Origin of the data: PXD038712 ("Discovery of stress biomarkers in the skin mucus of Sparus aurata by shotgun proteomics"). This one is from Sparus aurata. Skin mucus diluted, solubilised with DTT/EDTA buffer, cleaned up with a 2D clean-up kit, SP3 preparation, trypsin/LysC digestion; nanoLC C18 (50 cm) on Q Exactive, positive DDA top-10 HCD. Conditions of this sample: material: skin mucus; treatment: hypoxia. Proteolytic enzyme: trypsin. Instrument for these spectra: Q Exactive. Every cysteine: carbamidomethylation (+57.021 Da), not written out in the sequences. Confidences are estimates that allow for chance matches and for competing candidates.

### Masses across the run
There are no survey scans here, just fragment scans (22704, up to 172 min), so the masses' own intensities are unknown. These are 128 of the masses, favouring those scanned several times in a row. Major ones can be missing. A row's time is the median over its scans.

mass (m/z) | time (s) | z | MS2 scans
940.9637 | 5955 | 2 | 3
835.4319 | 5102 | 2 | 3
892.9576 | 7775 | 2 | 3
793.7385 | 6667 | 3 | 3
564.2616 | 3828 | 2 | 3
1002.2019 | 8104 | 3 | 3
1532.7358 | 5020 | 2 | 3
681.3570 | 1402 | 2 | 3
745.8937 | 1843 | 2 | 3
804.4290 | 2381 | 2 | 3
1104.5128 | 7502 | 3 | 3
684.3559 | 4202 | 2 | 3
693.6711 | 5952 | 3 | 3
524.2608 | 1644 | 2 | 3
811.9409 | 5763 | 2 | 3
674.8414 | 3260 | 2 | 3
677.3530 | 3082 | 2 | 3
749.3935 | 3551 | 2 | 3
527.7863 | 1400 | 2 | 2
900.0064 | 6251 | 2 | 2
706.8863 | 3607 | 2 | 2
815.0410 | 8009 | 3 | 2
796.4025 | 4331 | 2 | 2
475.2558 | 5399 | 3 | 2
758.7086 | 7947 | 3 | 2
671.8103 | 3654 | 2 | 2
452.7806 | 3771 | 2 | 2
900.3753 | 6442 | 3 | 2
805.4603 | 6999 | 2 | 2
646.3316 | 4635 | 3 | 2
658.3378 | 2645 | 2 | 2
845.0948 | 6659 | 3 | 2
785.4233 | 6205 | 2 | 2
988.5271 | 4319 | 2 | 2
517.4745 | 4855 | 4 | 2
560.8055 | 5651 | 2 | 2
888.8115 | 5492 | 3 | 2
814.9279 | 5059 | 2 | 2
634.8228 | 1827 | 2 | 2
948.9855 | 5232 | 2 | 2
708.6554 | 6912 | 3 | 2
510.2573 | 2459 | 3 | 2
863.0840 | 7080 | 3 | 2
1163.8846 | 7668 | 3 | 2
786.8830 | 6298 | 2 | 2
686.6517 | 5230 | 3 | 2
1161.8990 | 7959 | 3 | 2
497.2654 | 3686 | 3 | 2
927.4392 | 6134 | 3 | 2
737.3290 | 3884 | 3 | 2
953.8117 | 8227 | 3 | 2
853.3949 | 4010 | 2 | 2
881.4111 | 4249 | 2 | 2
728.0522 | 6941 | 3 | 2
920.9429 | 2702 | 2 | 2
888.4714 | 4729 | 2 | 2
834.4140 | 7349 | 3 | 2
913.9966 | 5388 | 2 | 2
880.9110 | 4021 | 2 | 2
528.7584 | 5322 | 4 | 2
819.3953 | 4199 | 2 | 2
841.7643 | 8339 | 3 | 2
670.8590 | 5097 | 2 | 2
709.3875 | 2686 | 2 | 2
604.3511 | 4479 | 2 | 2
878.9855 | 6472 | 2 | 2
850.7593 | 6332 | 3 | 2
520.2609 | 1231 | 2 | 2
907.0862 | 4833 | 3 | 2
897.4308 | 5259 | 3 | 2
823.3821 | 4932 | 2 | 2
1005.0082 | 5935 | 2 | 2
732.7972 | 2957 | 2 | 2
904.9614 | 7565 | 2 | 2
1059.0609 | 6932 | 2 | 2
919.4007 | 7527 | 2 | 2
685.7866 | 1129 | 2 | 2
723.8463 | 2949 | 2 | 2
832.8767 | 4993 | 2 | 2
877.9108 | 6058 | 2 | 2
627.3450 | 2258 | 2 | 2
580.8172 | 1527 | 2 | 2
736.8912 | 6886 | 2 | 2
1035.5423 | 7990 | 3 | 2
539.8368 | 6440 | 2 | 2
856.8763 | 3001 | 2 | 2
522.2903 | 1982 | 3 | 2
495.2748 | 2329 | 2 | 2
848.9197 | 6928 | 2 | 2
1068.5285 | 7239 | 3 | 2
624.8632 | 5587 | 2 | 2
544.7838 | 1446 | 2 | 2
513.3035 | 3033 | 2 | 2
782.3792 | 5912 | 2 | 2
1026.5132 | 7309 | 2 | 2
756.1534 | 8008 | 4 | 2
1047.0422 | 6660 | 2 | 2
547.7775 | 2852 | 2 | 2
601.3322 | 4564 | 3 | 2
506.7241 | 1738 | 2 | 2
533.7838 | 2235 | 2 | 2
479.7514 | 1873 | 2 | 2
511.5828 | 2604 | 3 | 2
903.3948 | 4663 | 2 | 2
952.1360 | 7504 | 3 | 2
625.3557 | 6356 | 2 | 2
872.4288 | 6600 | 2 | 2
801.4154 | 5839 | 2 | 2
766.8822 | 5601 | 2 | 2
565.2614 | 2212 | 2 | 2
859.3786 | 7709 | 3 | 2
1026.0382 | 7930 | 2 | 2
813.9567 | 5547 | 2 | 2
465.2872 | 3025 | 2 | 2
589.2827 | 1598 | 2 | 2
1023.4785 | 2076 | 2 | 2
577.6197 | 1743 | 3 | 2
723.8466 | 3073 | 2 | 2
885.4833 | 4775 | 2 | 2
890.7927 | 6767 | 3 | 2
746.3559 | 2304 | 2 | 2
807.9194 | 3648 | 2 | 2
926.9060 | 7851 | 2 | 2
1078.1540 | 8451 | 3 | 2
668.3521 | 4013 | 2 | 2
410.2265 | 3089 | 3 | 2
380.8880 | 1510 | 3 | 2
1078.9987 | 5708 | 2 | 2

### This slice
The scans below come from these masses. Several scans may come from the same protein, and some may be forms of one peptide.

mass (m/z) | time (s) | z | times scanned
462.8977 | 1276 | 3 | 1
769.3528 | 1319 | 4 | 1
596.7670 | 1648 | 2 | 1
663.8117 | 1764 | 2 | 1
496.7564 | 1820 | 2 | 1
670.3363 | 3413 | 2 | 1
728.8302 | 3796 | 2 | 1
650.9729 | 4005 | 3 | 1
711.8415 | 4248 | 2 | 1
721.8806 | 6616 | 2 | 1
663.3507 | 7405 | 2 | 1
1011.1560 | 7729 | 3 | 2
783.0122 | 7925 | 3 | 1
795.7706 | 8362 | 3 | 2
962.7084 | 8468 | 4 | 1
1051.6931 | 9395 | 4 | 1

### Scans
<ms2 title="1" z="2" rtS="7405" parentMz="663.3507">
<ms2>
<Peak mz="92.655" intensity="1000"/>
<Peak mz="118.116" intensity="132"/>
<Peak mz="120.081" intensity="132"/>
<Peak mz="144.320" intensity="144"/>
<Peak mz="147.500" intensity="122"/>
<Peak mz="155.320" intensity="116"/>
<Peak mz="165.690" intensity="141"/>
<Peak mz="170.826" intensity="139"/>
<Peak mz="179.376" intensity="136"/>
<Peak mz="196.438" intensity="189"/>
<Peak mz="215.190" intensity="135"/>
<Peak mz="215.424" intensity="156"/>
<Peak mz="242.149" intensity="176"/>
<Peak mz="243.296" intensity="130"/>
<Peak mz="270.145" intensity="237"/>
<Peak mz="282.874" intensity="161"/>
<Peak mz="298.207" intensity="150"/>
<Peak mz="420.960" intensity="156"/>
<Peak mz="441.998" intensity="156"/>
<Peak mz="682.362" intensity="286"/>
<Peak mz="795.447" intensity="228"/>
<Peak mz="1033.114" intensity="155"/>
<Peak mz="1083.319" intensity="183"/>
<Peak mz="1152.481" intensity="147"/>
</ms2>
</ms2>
Assigned peaks: 682.362 is y5, 795.447 is y6 +L, 270.145 is b3 +(+42.01)-GAV, 242.149 is a3, 120.081 is imm(F)
Candidates, best first:
#1 (+42.01)-GAVFNLLEQHR, probable

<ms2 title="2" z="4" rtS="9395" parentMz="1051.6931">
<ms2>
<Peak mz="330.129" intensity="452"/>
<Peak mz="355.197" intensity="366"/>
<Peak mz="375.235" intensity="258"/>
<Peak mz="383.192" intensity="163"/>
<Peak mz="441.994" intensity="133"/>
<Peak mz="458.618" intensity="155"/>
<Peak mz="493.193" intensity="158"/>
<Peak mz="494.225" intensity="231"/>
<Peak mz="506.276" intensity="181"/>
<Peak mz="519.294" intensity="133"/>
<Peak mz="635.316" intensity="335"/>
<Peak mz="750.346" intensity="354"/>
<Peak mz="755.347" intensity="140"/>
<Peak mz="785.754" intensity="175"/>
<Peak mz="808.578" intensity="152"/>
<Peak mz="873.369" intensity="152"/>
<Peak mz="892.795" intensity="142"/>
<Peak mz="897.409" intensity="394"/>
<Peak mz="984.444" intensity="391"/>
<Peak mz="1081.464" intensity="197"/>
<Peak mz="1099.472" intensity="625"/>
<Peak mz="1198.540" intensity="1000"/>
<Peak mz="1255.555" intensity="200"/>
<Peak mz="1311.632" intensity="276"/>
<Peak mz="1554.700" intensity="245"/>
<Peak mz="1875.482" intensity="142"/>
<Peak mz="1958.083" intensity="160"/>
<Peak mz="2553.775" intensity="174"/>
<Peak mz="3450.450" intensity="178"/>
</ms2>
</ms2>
Assigned peaks: 375.235 is y3 +SLR, 506.276 is y4 +M, 635.316 is y5 +E, 750.346 is y6 +D, 897.409 is y7 +F, 984.444 is y8 +S, 1099.472 is y9 +D, 1198.540 is y10 +V, 1311.632 is y11 +I, 1554.700 is y13 +NE, 330.129 is b3 +(+42.01)-SAE, 493.193 is b4 +Y, 1081.464 is y9-H2O, 383.192 is internal-PDGI
Candidates, best first:
#1 (+42.01)-SAEYDNSDNGPEGMEPDGIIESNWNEIVDSFDEMSLR, probable

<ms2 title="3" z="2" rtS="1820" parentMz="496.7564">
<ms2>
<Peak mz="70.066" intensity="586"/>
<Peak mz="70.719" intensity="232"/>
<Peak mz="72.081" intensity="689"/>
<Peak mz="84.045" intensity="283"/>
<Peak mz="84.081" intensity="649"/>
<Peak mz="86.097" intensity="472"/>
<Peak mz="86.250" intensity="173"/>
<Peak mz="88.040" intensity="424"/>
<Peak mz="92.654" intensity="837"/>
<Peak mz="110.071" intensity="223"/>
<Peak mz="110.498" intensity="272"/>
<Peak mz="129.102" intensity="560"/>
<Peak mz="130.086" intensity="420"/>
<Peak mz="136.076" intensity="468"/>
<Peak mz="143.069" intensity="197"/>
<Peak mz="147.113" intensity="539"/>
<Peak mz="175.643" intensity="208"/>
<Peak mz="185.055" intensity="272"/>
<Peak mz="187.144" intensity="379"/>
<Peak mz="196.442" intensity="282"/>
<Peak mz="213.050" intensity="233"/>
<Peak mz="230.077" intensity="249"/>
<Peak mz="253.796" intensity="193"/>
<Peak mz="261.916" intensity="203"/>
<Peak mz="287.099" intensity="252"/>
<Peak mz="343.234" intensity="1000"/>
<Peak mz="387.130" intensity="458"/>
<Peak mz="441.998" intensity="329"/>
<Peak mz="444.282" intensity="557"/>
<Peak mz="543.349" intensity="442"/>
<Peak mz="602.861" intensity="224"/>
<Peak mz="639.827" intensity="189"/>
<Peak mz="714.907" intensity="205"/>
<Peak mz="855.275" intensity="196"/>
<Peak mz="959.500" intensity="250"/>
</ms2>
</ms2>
Assigned peaks: 147.113 is y1 +K, 343.234 is y3 +PV, 444.282 is y4 +T, 543.349 is y5 +V, 230.077 is b2 +DN, 287.099 is b3 +G, 129.102 is y1-H2O, 130.086 is y1-NH3, 213.050 is b2-NH3, 88.040 is a1, 70.066 is imm(P), 72.081 is imm(V), 84.081 is imm(K-NH3), 136.076 is imm(Y)
Candidates, best first:
#1 DNGYVTPVK, secure

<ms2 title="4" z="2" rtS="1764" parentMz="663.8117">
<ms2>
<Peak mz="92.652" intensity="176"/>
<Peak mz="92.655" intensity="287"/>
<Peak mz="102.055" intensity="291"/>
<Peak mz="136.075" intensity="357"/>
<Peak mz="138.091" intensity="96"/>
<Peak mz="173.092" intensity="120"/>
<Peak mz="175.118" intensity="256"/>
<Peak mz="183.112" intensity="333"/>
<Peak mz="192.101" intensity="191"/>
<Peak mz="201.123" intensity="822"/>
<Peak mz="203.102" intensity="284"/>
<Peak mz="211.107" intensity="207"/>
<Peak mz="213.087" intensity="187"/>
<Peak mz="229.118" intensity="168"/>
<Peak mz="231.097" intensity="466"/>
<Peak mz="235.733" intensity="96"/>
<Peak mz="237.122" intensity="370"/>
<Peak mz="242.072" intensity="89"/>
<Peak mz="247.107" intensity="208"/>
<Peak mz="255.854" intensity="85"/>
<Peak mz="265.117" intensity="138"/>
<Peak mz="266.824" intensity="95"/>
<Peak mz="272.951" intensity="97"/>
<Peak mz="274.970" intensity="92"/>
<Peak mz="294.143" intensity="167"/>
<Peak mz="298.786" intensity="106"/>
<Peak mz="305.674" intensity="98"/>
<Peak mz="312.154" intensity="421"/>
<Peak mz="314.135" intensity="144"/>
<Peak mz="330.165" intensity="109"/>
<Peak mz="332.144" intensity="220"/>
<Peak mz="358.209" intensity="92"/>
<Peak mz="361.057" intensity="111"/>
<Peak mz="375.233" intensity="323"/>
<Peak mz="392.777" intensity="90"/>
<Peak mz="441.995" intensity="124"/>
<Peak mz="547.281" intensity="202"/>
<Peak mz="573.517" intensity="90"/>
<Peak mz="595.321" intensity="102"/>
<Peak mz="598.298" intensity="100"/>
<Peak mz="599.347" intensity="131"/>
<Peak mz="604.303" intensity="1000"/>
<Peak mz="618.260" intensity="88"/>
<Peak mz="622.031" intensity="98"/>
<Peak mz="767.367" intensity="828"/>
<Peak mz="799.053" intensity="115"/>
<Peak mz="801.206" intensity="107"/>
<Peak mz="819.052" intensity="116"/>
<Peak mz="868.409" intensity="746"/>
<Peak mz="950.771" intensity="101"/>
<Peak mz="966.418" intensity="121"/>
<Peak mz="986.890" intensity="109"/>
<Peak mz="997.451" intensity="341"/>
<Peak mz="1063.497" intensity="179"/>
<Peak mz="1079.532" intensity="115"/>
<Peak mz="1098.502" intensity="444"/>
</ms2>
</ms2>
Assigned peaks: 175.118 is y1 +R, 375.233 is y3 +TV, 547.281 is y5 +GD, 604.303 is y6 +G, 767.367 is y7 +Y, 868.409 is y8 +T, 997.451 is y9 +E, 1098.502 is y10 +T, 229.118 is b2 +EV, 330.165 is b3 +T, 358.209 is y3-NH3, 294.143 is y6-NH3 2+, 211.107 is b2-H2O, 312.154 is b3-H2O, 102.055 is a1, 201.123 is a2, 203.102 is internal-TE-CO, 213.087 is internal-TE-H2O, 231.097 is internal-TE, 237.122 is internal-TY-CO, 247.107 is internal-TY-H2O, 265.117 is internal-TY, 314.135 is internal-TET-H2O, 332.144 is internal-TET, 136.075 is imm(Y)
Candidates, best first:
#1 EVTETYGGDTVR, secure

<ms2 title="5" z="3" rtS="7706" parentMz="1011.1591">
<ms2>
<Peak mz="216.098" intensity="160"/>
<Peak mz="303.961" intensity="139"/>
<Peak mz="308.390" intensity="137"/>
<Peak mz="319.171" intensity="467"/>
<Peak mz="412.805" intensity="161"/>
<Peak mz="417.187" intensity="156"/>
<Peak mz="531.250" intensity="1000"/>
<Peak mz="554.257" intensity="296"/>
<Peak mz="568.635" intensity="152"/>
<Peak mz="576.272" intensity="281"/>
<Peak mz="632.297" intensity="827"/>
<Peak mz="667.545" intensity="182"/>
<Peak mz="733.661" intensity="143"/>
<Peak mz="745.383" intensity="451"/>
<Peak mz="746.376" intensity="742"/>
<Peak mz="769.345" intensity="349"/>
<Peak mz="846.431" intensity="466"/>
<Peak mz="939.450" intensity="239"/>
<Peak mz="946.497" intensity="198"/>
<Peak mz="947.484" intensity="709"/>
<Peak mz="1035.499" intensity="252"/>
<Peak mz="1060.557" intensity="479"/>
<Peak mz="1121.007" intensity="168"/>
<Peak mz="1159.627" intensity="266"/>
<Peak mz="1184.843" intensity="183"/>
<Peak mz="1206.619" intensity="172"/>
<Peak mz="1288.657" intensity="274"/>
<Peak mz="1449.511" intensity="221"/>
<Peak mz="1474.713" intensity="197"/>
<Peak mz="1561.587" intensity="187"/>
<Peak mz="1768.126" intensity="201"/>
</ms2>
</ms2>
Assigned peaks: 319.171 is y3 +SGR, 531.250 is y5 +PD, 632.297 is y6 +T, 745.383 is y7 +L, 846.431 is y8 +T, 947.484 is y9 +T, 1060.557 is y10 +L, 1159.627 is y11 +V, 216.098 is b2 +TN, 769.345 is b7, 939.450 is b9 +GL, 1035.499 is b10-NH3, 554.257 is internal-PENNV
Candidates, best first:
#1 TNPENNVGLITMANNCEVLTTLTPDSGR, probable
Probable second peptide in the scan: TTSCCFGGPDYSDLYVTSASLGLGQSER, charge 3, m/z 1010.11; its peaks: 576.272 is y5, 746.376 is y7, 946.497 is y9, 1561.587 is b14

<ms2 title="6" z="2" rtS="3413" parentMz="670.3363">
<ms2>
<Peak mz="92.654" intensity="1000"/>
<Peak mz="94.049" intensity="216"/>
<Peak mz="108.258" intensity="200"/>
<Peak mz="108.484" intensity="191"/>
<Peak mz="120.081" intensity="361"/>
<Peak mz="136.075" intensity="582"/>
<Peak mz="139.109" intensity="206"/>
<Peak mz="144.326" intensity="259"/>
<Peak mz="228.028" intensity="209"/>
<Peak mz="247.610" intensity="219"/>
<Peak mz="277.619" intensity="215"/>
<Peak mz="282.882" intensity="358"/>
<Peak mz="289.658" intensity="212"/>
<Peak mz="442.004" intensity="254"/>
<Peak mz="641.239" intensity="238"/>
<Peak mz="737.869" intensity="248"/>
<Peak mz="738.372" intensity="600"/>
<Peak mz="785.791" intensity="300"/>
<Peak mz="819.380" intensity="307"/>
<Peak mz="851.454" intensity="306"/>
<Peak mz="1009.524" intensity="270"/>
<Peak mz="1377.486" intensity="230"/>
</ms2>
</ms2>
Assigned peaks: 738.372 is y6, 851.454 is y7 +L, 1009.524 is y9 +GT, 136.075 is imm(Y)
Candidates, best first:
#1 LGCGTLYVAETR, probable

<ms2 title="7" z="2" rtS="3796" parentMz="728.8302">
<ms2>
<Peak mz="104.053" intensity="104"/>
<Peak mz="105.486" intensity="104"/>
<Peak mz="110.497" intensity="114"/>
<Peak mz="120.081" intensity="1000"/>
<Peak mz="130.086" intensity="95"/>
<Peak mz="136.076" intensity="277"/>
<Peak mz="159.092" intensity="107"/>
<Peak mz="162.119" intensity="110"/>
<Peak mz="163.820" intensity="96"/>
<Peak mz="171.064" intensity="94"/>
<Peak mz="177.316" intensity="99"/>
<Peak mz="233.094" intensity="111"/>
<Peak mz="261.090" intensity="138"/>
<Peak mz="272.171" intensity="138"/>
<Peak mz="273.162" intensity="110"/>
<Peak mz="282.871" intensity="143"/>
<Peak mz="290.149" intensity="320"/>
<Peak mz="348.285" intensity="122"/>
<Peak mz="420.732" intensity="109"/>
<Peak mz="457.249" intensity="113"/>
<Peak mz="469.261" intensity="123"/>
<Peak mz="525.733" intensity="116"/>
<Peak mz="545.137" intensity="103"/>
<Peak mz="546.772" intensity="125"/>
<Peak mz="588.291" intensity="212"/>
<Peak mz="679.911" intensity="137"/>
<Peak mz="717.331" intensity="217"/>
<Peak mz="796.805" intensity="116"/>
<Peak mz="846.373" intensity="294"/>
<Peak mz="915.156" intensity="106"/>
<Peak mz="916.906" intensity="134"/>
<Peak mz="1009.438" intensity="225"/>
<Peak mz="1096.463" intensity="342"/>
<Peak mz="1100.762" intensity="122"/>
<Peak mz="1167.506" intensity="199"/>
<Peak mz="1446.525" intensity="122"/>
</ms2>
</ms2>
Assigned peaks: 272.171 is y2 +PR, 588.291 is y5 +ANM, 717.331 is y6 +E, 846.373 is y7 +E, 1009.438 is y8 +Y, 1096.463 is y9 +S, 1167.506 is y10 +A, 290.149 is b3 +AAF, 104.053 is imm(M), 120.081 is imm(F), 136.076 is imm(Y)
Candidates, best first:
#1 AAFASYEEANMPR, secure

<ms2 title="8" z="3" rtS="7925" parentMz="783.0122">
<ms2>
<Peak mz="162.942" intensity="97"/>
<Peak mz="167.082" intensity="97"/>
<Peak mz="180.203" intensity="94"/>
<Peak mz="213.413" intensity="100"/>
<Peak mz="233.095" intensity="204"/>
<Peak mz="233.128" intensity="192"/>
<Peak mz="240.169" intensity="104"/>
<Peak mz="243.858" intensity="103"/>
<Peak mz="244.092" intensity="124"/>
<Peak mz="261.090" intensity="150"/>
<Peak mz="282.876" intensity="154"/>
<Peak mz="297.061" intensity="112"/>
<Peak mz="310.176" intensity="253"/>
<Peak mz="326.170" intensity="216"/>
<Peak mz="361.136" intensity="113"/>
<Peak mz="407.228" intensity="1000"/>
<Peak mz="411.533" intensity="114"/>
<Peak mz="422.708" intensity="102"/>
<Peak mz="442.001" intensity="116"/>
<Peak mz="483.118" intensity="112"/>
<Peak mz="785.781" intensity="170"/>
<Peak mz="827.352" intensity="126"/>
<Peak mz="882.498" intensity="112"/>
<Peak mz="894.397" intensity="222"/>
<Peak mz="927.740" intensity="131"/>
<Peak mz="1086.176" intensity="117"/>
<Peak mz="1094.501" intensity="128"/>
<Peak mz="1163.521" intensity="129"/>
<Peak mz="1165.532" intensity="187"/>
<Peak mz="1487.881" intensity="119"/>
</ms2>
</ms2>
Assigned peaks: no ion series assigned
Candidates, best first: none found

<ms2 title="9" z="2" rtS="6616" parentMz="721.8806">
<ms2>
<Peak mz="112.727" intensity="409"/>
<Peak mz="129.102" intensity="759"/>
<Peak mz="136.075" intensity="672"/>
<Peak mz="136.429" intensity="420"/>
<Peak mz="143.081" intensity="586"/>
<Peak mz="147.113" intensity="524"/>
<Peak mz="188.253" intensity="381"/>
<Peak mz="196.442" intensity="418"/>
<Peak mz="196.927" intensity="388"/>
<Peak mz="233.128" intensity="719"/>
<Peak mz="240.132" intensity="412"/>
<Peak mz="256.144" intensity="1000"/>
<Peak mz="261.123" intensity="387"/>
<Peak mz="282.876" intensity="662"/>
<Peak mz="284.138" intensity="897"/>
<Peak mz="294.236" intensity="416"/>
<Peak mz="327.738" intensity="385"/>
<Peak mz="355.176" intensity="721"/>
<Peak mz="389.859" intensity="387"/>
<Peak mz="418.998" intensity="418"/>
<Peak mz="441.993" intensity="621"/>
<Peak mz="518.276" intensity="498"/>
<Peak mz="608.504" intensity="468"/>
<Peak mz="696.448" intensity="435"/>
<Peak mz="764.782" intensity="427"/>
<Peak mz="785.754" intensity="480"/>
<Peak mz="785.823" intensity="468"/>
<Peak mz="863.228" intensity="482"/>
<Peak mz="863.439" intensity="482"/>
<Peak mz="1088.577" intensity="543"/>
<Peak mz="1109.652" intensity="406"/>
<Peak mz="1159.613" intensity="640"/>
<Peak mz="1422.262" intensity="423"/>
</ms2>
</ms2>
Assigned peaks: 147.113 is y1 +K, 518.276 is y4 +LEE, 1088.577 is y9, 1159.613 is y10 +A, 284.138 is b2 +PW, 355.176 is b3 +A, 129.102 is y1-H2O, 256.144 is a2
Candidates, best first:
#1 PWAQEISLLEEK, favoured

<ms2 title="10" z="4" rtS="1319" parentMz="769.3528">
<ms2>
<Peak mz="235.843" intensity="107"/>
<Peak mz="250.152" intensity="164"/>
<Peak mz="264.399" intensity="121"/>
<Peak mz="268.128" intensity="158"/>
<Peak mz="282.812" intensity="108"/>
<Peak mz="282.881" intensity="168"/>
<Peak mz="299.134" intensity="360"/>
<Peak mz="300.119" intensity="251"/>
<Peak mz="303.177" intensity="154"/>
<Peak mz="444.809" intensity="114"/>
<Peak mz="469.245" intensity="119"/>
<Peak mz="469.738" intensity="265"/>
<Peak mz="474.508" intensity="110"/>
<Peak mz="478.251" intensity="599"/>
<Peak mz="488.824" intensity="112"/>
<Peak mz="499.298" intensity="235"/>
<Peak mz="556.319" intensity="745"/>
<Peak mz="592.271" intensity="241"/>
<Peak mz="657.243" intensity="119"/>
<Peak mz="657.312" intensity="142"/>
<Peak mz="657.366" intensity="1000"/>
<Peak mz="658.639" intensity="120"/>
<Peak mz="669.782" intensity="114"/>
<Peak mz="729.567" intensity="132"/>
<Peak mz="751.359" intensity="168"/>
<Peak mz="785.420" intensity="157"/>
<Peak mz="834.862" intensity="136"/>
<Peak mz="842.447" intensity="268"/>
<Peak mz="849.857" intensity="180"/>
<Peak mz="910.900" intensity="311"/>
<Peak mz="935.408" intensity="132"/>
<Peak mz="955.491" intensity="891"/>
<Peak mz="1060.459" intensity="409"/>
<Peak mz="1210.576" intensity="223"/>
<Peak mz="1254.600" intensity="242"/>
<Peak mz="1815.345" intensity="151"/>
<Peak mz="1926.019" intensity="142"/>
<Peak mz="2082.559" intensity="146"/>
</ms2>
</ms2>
Assigned peaks: 303.177 is y3 +GAR, 499.298 is y5 +PV, 250.152 is y5 2+, 556.319 is y6 +G, 657.366 is y7 +T, 785.420 is y8 +Q, 842.447 is y9 +G, 955.491 is y10 +P(+15.99), 478.251 is y10 2+, 1254.600 is y13 +P(+15.99)GE, 268.128 is b3 +GP(+15.99)P, 592.271 is b7, 910.900 is b20 2+, 1060.459 is b23 2+ +P(+15.99)GE, 469.245 is y10-H2O 2+, 469.738 is y10-NH3 2+, 299.134 is internal-P(+15.99)GQ, 300.119 is internal-GEP(+15.99)
Candidates, best first:
#1 GP(+15.99)PGP(+15.99)PGPP(+15.99)GSQGHTGHAGEP(+15.99)GEP(+15.99)GQTGPVGAR, outside chance
#2 GP(+15.99)PGPP(+15.99)GP(+15.99)PGSQGHTGHAGEP(+15.99)GEP(+15.99)GQTGPVGAR, outside chance
#3 GPP(+15.99)GP(+15.99)PGP(+15.99)PGSQGHTGHAGEP(+15.99)GEP(+15.99)GQTGPVGAR, outside chance
#4 GPPGP(+15.99)P(+15.99)GP(+15.99)PGSQGHTGHAGEP(+15.99)GEP(+15.99)GQTGPVGAR, outside chance
Positional isomers that this scan does not fully resolve.

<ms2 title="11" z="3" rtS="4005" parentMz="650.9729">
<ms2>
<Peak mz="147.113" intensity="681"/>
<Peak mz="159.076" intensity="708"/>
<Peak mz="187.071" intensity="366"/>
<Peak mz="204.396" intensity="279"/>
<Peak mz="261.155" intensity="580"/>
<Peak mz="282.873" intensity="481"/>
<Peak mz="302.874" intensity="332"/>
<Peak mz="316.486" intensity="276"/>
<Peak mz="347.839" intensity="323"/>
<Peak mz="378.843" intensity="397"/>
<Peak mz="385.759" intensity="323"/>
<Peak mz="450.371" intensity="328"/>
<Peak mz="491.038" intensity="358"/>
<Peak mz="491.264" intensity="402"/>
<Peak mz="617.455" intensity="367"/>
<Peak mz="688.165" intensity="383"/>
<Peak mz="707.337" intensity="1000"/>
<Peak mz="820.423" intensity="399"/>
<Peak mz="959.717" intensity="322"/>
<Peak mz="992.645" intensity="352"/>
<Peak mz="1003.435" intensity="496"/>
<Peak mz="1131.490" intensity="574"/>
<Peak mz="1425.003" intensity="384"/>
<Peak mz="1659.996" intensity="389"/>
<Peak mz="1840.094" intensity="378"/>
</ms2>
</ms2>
Assigned peaks: 147.113 is y1 +K, 261.155 is y2 +N, 491.264 is y4 +MV, 707.337 is y6 +SE, 820.423 is y7 +L, 187.071 is b2 +GE, 1003.435 is b9, 1131.490 is b10 +Q, 159.076 is a2
Candidates, best first:
#1 GESDRLSEEQLSEMVNK, probable

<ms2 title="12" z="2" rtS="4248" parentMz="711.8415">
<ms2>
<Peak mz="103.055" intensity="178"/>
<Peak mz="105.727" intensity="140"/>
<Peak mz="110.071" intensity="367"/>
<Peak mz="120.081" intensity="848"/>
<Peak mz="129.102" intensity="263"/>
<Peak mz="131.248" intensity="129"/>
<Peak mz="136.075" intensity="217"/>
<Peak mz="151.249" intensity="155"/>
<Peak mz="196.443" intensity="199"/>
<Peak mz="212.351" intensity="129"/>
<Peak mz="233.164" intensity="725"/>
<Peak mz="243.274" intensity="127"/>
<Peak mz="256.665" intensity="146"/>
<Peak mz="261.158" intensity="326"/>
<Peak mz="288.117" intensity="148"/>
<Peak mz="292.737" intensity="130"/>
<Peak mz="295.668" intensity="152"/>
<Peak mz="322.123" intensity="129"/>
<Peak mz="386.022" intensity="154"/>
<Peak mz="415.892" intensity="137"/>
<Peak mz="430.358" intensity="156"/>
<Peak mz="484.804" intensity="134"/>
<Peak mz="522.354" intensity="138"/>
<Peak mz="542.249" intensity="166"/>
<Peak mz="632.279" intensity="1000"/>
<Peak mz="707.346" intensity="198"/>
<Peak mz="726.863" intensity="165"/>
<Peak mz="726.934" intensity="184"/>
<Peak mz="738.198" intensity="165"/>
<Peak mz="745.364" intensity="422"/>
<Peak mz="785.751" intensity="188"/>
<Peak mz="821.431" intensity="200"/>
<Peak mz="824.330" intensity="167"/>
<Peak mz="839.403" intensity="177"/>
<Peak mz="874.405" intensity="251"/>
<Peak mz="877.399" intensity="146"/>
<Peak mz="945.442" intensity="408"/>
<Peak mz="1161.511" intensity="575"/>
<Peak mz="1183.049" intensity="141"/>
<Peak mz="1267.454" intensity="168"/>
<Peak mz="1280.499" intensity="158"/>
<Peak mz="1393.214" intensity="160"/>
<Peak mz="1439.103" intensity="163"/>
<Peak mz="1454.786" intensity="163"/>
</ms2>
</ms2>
Assigned peaks: no ion series assigned
Candidates, best first: no confident match

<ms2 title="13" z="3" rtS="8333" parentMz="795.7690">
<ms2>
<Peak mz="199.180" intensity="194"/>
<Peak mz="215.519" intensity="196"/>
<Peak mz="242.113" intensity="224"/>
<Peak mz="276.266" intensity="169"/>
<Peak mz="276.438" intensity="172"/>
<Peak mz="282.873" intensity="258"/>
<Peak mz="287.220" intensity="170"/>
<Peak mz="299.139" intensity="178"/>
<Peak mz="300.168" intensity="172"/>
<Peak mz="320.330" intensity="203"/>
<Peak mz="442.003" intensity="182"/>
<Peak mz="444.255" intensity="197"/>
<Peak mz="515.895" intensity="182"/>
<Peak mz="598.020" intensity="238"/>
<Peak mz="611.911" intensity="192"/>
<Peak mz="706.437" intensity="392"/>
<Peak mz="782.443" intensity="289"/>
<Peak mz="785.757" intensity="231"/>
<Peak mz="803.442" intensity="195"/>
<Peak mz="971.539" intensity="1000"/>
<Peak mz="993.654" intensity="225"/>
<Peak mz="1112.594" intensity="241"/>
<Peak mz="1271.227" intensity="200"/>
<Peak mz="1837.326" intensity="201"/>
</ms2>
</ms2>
Assigned peaks: 803.442 is y7, 971.539 is y9 +PA, 782.443 is b8, 242.113 is internal-GPS
Candidates, best first:
#1 LGPSTQVVLLSATM(+15.99)PADVLEVTK, uncertain

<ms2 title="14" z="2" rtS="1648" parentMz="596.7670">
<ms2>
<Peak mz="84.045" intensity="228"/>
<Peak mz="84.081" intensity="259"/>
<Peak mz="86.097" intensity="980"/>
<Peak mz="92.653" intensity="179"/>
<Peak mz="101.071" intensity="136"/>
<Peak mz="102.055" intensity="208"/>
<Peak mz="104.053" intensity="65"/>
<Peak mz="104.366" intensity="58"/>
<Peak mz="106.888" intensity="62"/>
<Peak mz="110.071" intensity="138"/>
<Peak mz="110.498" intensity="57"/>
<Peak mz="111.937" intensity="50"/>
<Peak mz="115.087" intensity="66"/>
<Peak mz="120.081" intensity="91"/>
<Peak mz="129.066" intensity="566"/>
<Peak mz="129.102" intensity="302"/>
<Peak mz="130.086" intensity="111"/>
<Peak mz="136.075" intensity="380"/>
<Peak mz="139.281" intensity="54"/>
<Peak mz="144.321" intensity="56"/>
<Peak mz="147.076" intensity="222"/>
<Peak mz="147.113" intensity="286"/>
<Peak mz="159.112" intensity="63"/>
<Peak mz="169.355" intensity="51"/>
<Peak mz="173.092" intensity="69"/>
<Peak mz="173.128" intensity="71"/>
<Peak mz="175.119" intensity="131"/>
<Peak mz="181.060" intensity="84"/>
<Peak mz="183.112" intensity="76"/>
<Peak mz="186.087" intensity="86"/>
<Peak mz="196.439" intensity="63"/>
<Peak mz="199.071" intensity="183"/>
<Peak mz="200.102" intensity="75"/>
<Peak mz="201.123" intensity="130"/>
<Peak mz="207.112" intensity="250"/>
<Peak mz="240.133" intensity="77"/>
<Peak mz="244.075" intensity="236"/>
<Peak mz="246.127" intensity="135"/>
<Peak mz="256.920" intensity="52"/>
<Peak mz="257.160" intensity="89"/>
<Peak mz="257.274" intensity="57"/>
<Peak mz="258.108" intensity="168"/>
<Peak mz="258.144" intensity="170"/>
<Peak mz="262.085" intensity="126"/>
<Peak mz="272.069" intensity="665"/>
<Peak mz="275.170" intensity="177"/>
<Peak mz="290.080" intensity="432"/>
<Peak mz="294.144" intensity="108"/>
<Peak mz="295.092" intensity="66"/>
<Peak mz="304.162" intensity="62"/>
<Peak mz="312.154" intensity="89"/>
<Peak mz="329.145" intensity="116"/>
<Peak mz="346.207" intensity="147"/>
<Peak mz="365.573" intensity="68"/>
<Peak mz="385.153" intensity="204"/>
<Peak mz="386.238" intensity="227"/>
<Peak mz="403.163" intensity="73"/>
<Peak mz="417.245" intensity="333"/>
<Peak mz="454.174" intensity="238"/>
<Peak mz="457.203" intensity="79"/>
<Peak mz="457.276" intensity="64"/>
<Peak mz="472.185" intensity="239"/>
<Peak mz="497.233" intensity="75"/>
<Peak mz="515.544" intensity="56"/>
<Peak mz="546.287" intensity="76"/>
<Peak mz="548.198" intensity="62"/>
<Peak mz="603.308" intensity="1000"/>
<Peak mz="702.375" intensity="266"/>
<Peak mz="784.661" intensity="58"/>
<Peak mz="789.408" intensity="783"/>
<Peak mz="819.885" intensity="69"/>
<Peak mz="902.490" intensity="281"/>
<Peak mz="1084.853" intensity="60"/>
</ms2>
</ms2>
Assigned peaks: 147.113 is y1 +K, 275.170 is y2 +Q, 346.207 is y3 +A, 417.245 is y4 +A, 258.108 is b2 +QE, 129.102 is y1-H2O, 130.086 is y1-NH3, 257.160 is y2-H2O, 258.144 is y2-NH3, 101.071 is a1, 84.045 is imm(E-H2O), 84.081 is imm(K-NH3), 102.055 is imm(E), 104.053 is imm(M)
Candidates, best first:
#1 QEDQM(+15.99)QAAQK, probable

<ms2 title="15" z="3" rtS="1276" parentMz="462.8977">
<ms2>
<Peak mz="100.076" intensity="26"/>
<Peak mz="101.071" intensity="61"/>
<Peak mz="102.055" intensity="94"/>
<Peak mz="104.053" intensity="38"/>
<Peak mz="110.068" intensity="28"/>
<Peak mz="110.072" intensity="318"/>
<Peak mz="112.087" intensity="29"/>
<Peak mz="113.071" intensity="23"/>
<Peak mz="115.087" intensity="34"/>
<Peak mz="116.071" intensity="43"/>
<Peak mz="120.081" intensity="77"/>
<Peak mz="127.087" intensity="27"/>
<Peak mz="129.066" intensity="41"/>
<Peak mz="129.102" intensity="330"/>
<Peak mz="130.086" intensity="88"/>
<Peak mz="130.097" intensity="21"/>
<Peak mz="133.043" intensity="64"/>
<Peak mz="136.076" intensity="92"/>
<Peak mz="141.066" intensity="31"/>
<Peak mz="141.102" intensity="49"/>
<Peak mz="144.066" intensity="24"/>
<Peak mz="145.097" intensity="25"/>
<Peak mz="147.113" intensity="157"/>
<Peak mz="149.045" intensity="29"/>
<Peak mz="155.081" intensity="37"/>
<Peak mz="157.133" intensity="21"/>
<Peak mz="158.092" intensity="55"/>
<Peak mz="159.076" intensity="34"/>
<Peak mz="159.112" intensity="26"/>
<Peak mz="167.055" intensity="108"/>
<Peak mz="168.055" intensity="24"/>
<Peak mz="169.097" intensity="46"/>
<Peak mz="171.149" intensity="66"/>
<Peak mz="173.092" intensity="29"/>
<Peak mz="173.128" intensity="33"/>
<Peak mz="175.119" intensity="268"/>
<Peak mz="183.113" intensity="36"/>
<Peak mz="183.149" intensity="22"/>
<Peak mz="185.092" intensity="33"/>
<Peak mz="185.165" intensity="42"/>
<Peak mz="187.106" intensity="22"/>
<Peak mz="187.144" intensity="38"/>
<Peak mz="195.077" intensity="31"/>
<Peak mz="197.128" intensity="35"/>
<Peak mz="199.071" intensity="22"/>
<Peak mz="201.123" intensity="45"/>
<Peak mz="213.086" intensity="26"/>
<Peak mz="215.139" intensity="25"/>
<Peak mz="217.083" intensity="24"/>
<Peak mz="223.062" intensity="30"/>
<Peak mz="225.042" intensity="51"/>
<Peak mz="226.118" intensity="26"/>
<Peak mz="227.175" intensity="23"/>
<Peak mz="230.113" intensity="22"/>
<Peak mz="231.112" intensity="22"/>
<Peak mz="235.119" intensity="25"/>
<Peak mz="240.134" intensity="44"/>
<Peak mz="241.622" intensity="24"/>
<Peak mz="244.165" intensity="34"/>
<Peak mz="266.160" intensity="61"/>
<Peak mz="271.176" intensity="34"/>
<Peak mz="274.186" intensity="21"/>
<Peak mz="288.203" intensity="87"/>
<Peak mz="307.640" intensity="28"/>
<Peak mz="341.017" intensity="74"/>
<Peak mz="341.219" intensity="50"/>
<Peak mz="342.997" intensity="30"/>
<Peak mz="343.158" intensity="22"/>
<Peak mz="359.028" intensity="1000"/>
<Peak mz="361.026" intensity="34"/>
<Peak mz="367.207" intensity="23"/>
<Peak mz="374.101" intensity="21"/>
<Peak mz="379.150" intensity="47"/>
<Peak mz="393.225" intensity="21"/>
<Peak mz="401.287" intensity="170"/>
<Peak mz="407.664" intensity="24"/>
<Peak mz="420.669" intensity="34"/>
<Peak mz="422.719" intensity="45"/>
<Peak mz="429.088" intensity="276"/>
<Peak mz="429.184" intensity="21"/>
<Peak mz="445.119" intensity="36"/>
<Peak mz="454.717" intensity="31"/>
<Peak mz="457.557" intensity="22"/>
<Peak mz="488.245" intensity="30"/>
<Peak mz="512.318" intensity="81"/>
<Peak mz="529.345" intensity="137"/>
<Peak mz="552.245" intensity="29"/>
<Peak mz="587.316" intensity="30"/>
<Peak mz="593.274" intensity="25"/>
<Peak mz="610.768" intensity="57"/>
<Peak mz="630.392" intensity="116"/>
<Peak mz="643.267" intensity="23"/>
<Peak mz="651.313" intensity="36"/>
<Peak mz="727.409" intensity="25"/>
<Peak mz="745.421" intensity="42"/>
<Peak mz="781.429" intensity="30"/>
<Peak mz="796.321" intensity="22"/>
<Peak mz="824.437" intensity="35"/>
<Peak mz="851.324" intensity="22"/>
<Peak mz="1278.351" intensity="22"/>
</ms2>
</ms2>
Assigned peaks: 175.119 is y1 +R, 288.203 is y2 +I, 401.287 is y3 +L, 529.345 is y4 +Q, 630.392 is y5 +T, 745.421 is y6 +D, 266.160 is b2 +HK, 367.207 is b3 +T, 241.622 is b4 2+ +D, 379.150 is b6 2+ +CD, 158.092 is y1-NH3, 271.176 is y2-NH3, 512.318 is y4-NH3, 727.409 is y6-H2O, 420.669 is b7-H2O 2+, 101.071 is imm(Q), 110.072 is imm(H), 112.087 is imm(R-NH3), 133.043 is imm(C(cam))
Candidates, best first:
#1 HKTDCDTQLIR, secure

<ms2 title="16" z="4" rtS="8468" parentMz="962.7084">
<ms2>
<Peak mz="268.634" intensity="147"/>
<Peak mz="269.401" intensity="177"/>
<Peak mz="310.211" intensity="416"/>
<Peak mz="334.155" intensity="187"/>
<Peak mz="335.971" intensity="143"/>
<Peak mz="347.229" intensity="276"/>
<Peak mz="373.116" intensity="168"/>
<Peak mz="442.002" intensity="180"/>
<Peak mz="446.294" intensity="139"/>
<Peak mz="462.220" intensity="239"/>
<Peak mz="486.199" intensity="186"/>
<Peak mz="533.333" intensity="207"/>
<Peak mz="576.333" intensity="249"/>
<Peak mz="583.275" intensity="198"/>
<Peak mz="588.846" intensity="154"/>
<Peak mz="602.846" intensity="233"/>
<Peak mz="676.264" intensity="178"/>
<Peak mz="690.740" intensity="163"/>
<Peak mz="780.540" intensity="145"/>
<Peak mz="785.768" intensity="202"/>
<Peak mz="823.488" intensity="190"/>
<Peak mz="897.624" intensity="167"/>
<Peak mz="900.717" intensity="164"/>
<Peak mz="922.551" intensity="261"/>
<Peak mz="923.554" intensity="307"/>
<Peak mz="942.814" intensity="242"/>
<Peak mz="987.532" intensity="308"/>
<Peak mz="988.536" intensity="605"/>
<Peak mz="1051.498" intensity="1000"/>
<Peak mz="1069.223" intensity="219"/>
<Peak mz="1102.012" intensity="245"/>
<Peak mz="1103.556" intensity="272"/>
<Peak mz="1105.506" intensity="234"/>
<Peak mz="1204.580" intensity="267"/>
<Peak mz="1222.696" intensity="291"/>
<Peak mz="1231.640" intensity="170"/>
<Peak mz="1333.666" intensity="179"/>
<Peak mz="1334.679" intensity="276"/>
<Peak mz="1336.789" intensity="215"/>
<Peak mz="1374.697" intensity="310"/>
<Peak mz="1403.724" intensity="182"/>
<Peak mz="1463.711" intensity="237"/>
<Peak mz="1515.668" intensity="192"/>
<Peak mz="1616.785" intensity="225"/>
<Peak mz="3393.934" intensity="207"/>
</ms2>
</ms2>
Assigned peaks: 462.220 is y4, 1105.506 is y9, 1204.580 is y10 +V, 1374.697 is y12 +GL, 1616.785 is y15 +GNA, 1051.498 is y19 2+, 1102.012 is y20 2+ +T, 310.211 is b3-H2O, 1515.668 is b15-NH3, 373.116 is internal-PDC, 486.199 is internal-PDCL
Candidates, best first:
#1 LTLACGGIAMNSIDDLTPDCLGNAGLVYEHTLGEEK, uncertain

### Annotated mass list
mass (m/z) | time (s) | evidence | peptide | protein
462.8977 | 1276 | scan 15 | HKTDCDTQLIR | CCT6B
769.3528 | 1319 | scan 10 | GP(+15.99)PGP(+15.99)PGPP(+15.99)GSQGHTGHAGEP(+15.99)GEP(+15.99)GQTGPVGAR (only a guess) | COL1A2, if the peptide is right
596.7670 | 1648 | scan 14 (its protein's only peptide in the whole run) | QEDQM(+15.99)QAAQK | snx11 (rests on one peptide)
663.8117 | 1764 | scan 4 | EVTETYGGDTVR | Uncharacterized LOC115589785 (A0A671TPH1)
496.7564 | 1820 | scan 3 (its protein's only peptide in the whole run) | DNGYVTPVK | CTSL (rests on one peptide)
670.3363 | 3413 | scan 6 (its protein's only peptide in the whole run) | LGCGTLYVAETR | CLNS1A (rests on one peptide)
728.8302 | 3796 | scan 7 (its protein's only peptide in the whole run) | AAFASYEEANMPR | CCDC124 (rests on one peptide)
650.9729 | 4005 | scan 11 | GESDRLSEEQLSEMVNK | ARPIN
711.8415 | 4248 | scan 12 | unknown | -
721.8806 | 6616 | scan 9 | PWAQEISLLEEK (uncertain) | Cystatin-C-like (A0A671YRD3), if the peptide is right
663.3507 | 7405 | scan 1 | (+42.01)-GAVFNLLEQHR | Uncharacterized LOC115589785 (A0A671TPH1)
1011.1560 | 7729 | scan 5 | TNPENNVGLITMANNCEVLTTLTPDSGR | a variant or close relative of PSMD4
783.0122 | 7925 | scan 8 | unknown | -
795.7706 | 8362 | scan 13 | LGPSTQVVLLSATM(+15.99)PADVLEVTK (uncertain) | RNA helicase (A0A671XKQ0), if the peptide is right
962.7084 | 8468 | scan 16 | LTLACGGIAMNSIDDLTPDCLGNAGLVYEHTLGEEK (uncertain) | CCT6B, if the peptide is right
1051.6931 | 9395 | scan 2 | (+42.01)-SAEYDNSDNGPEGMEPDGIIESNWNEIVDSFDEMSLR | RNA helicase (A0A671XKQ0)

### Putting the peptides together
- Scans 1 and 4: 2 peptides of Uncharacterized LOC115589785 (LOC115589785, A0A671TPH1). These scans cover residues 2-12 and 177-188 of its 1081 residues.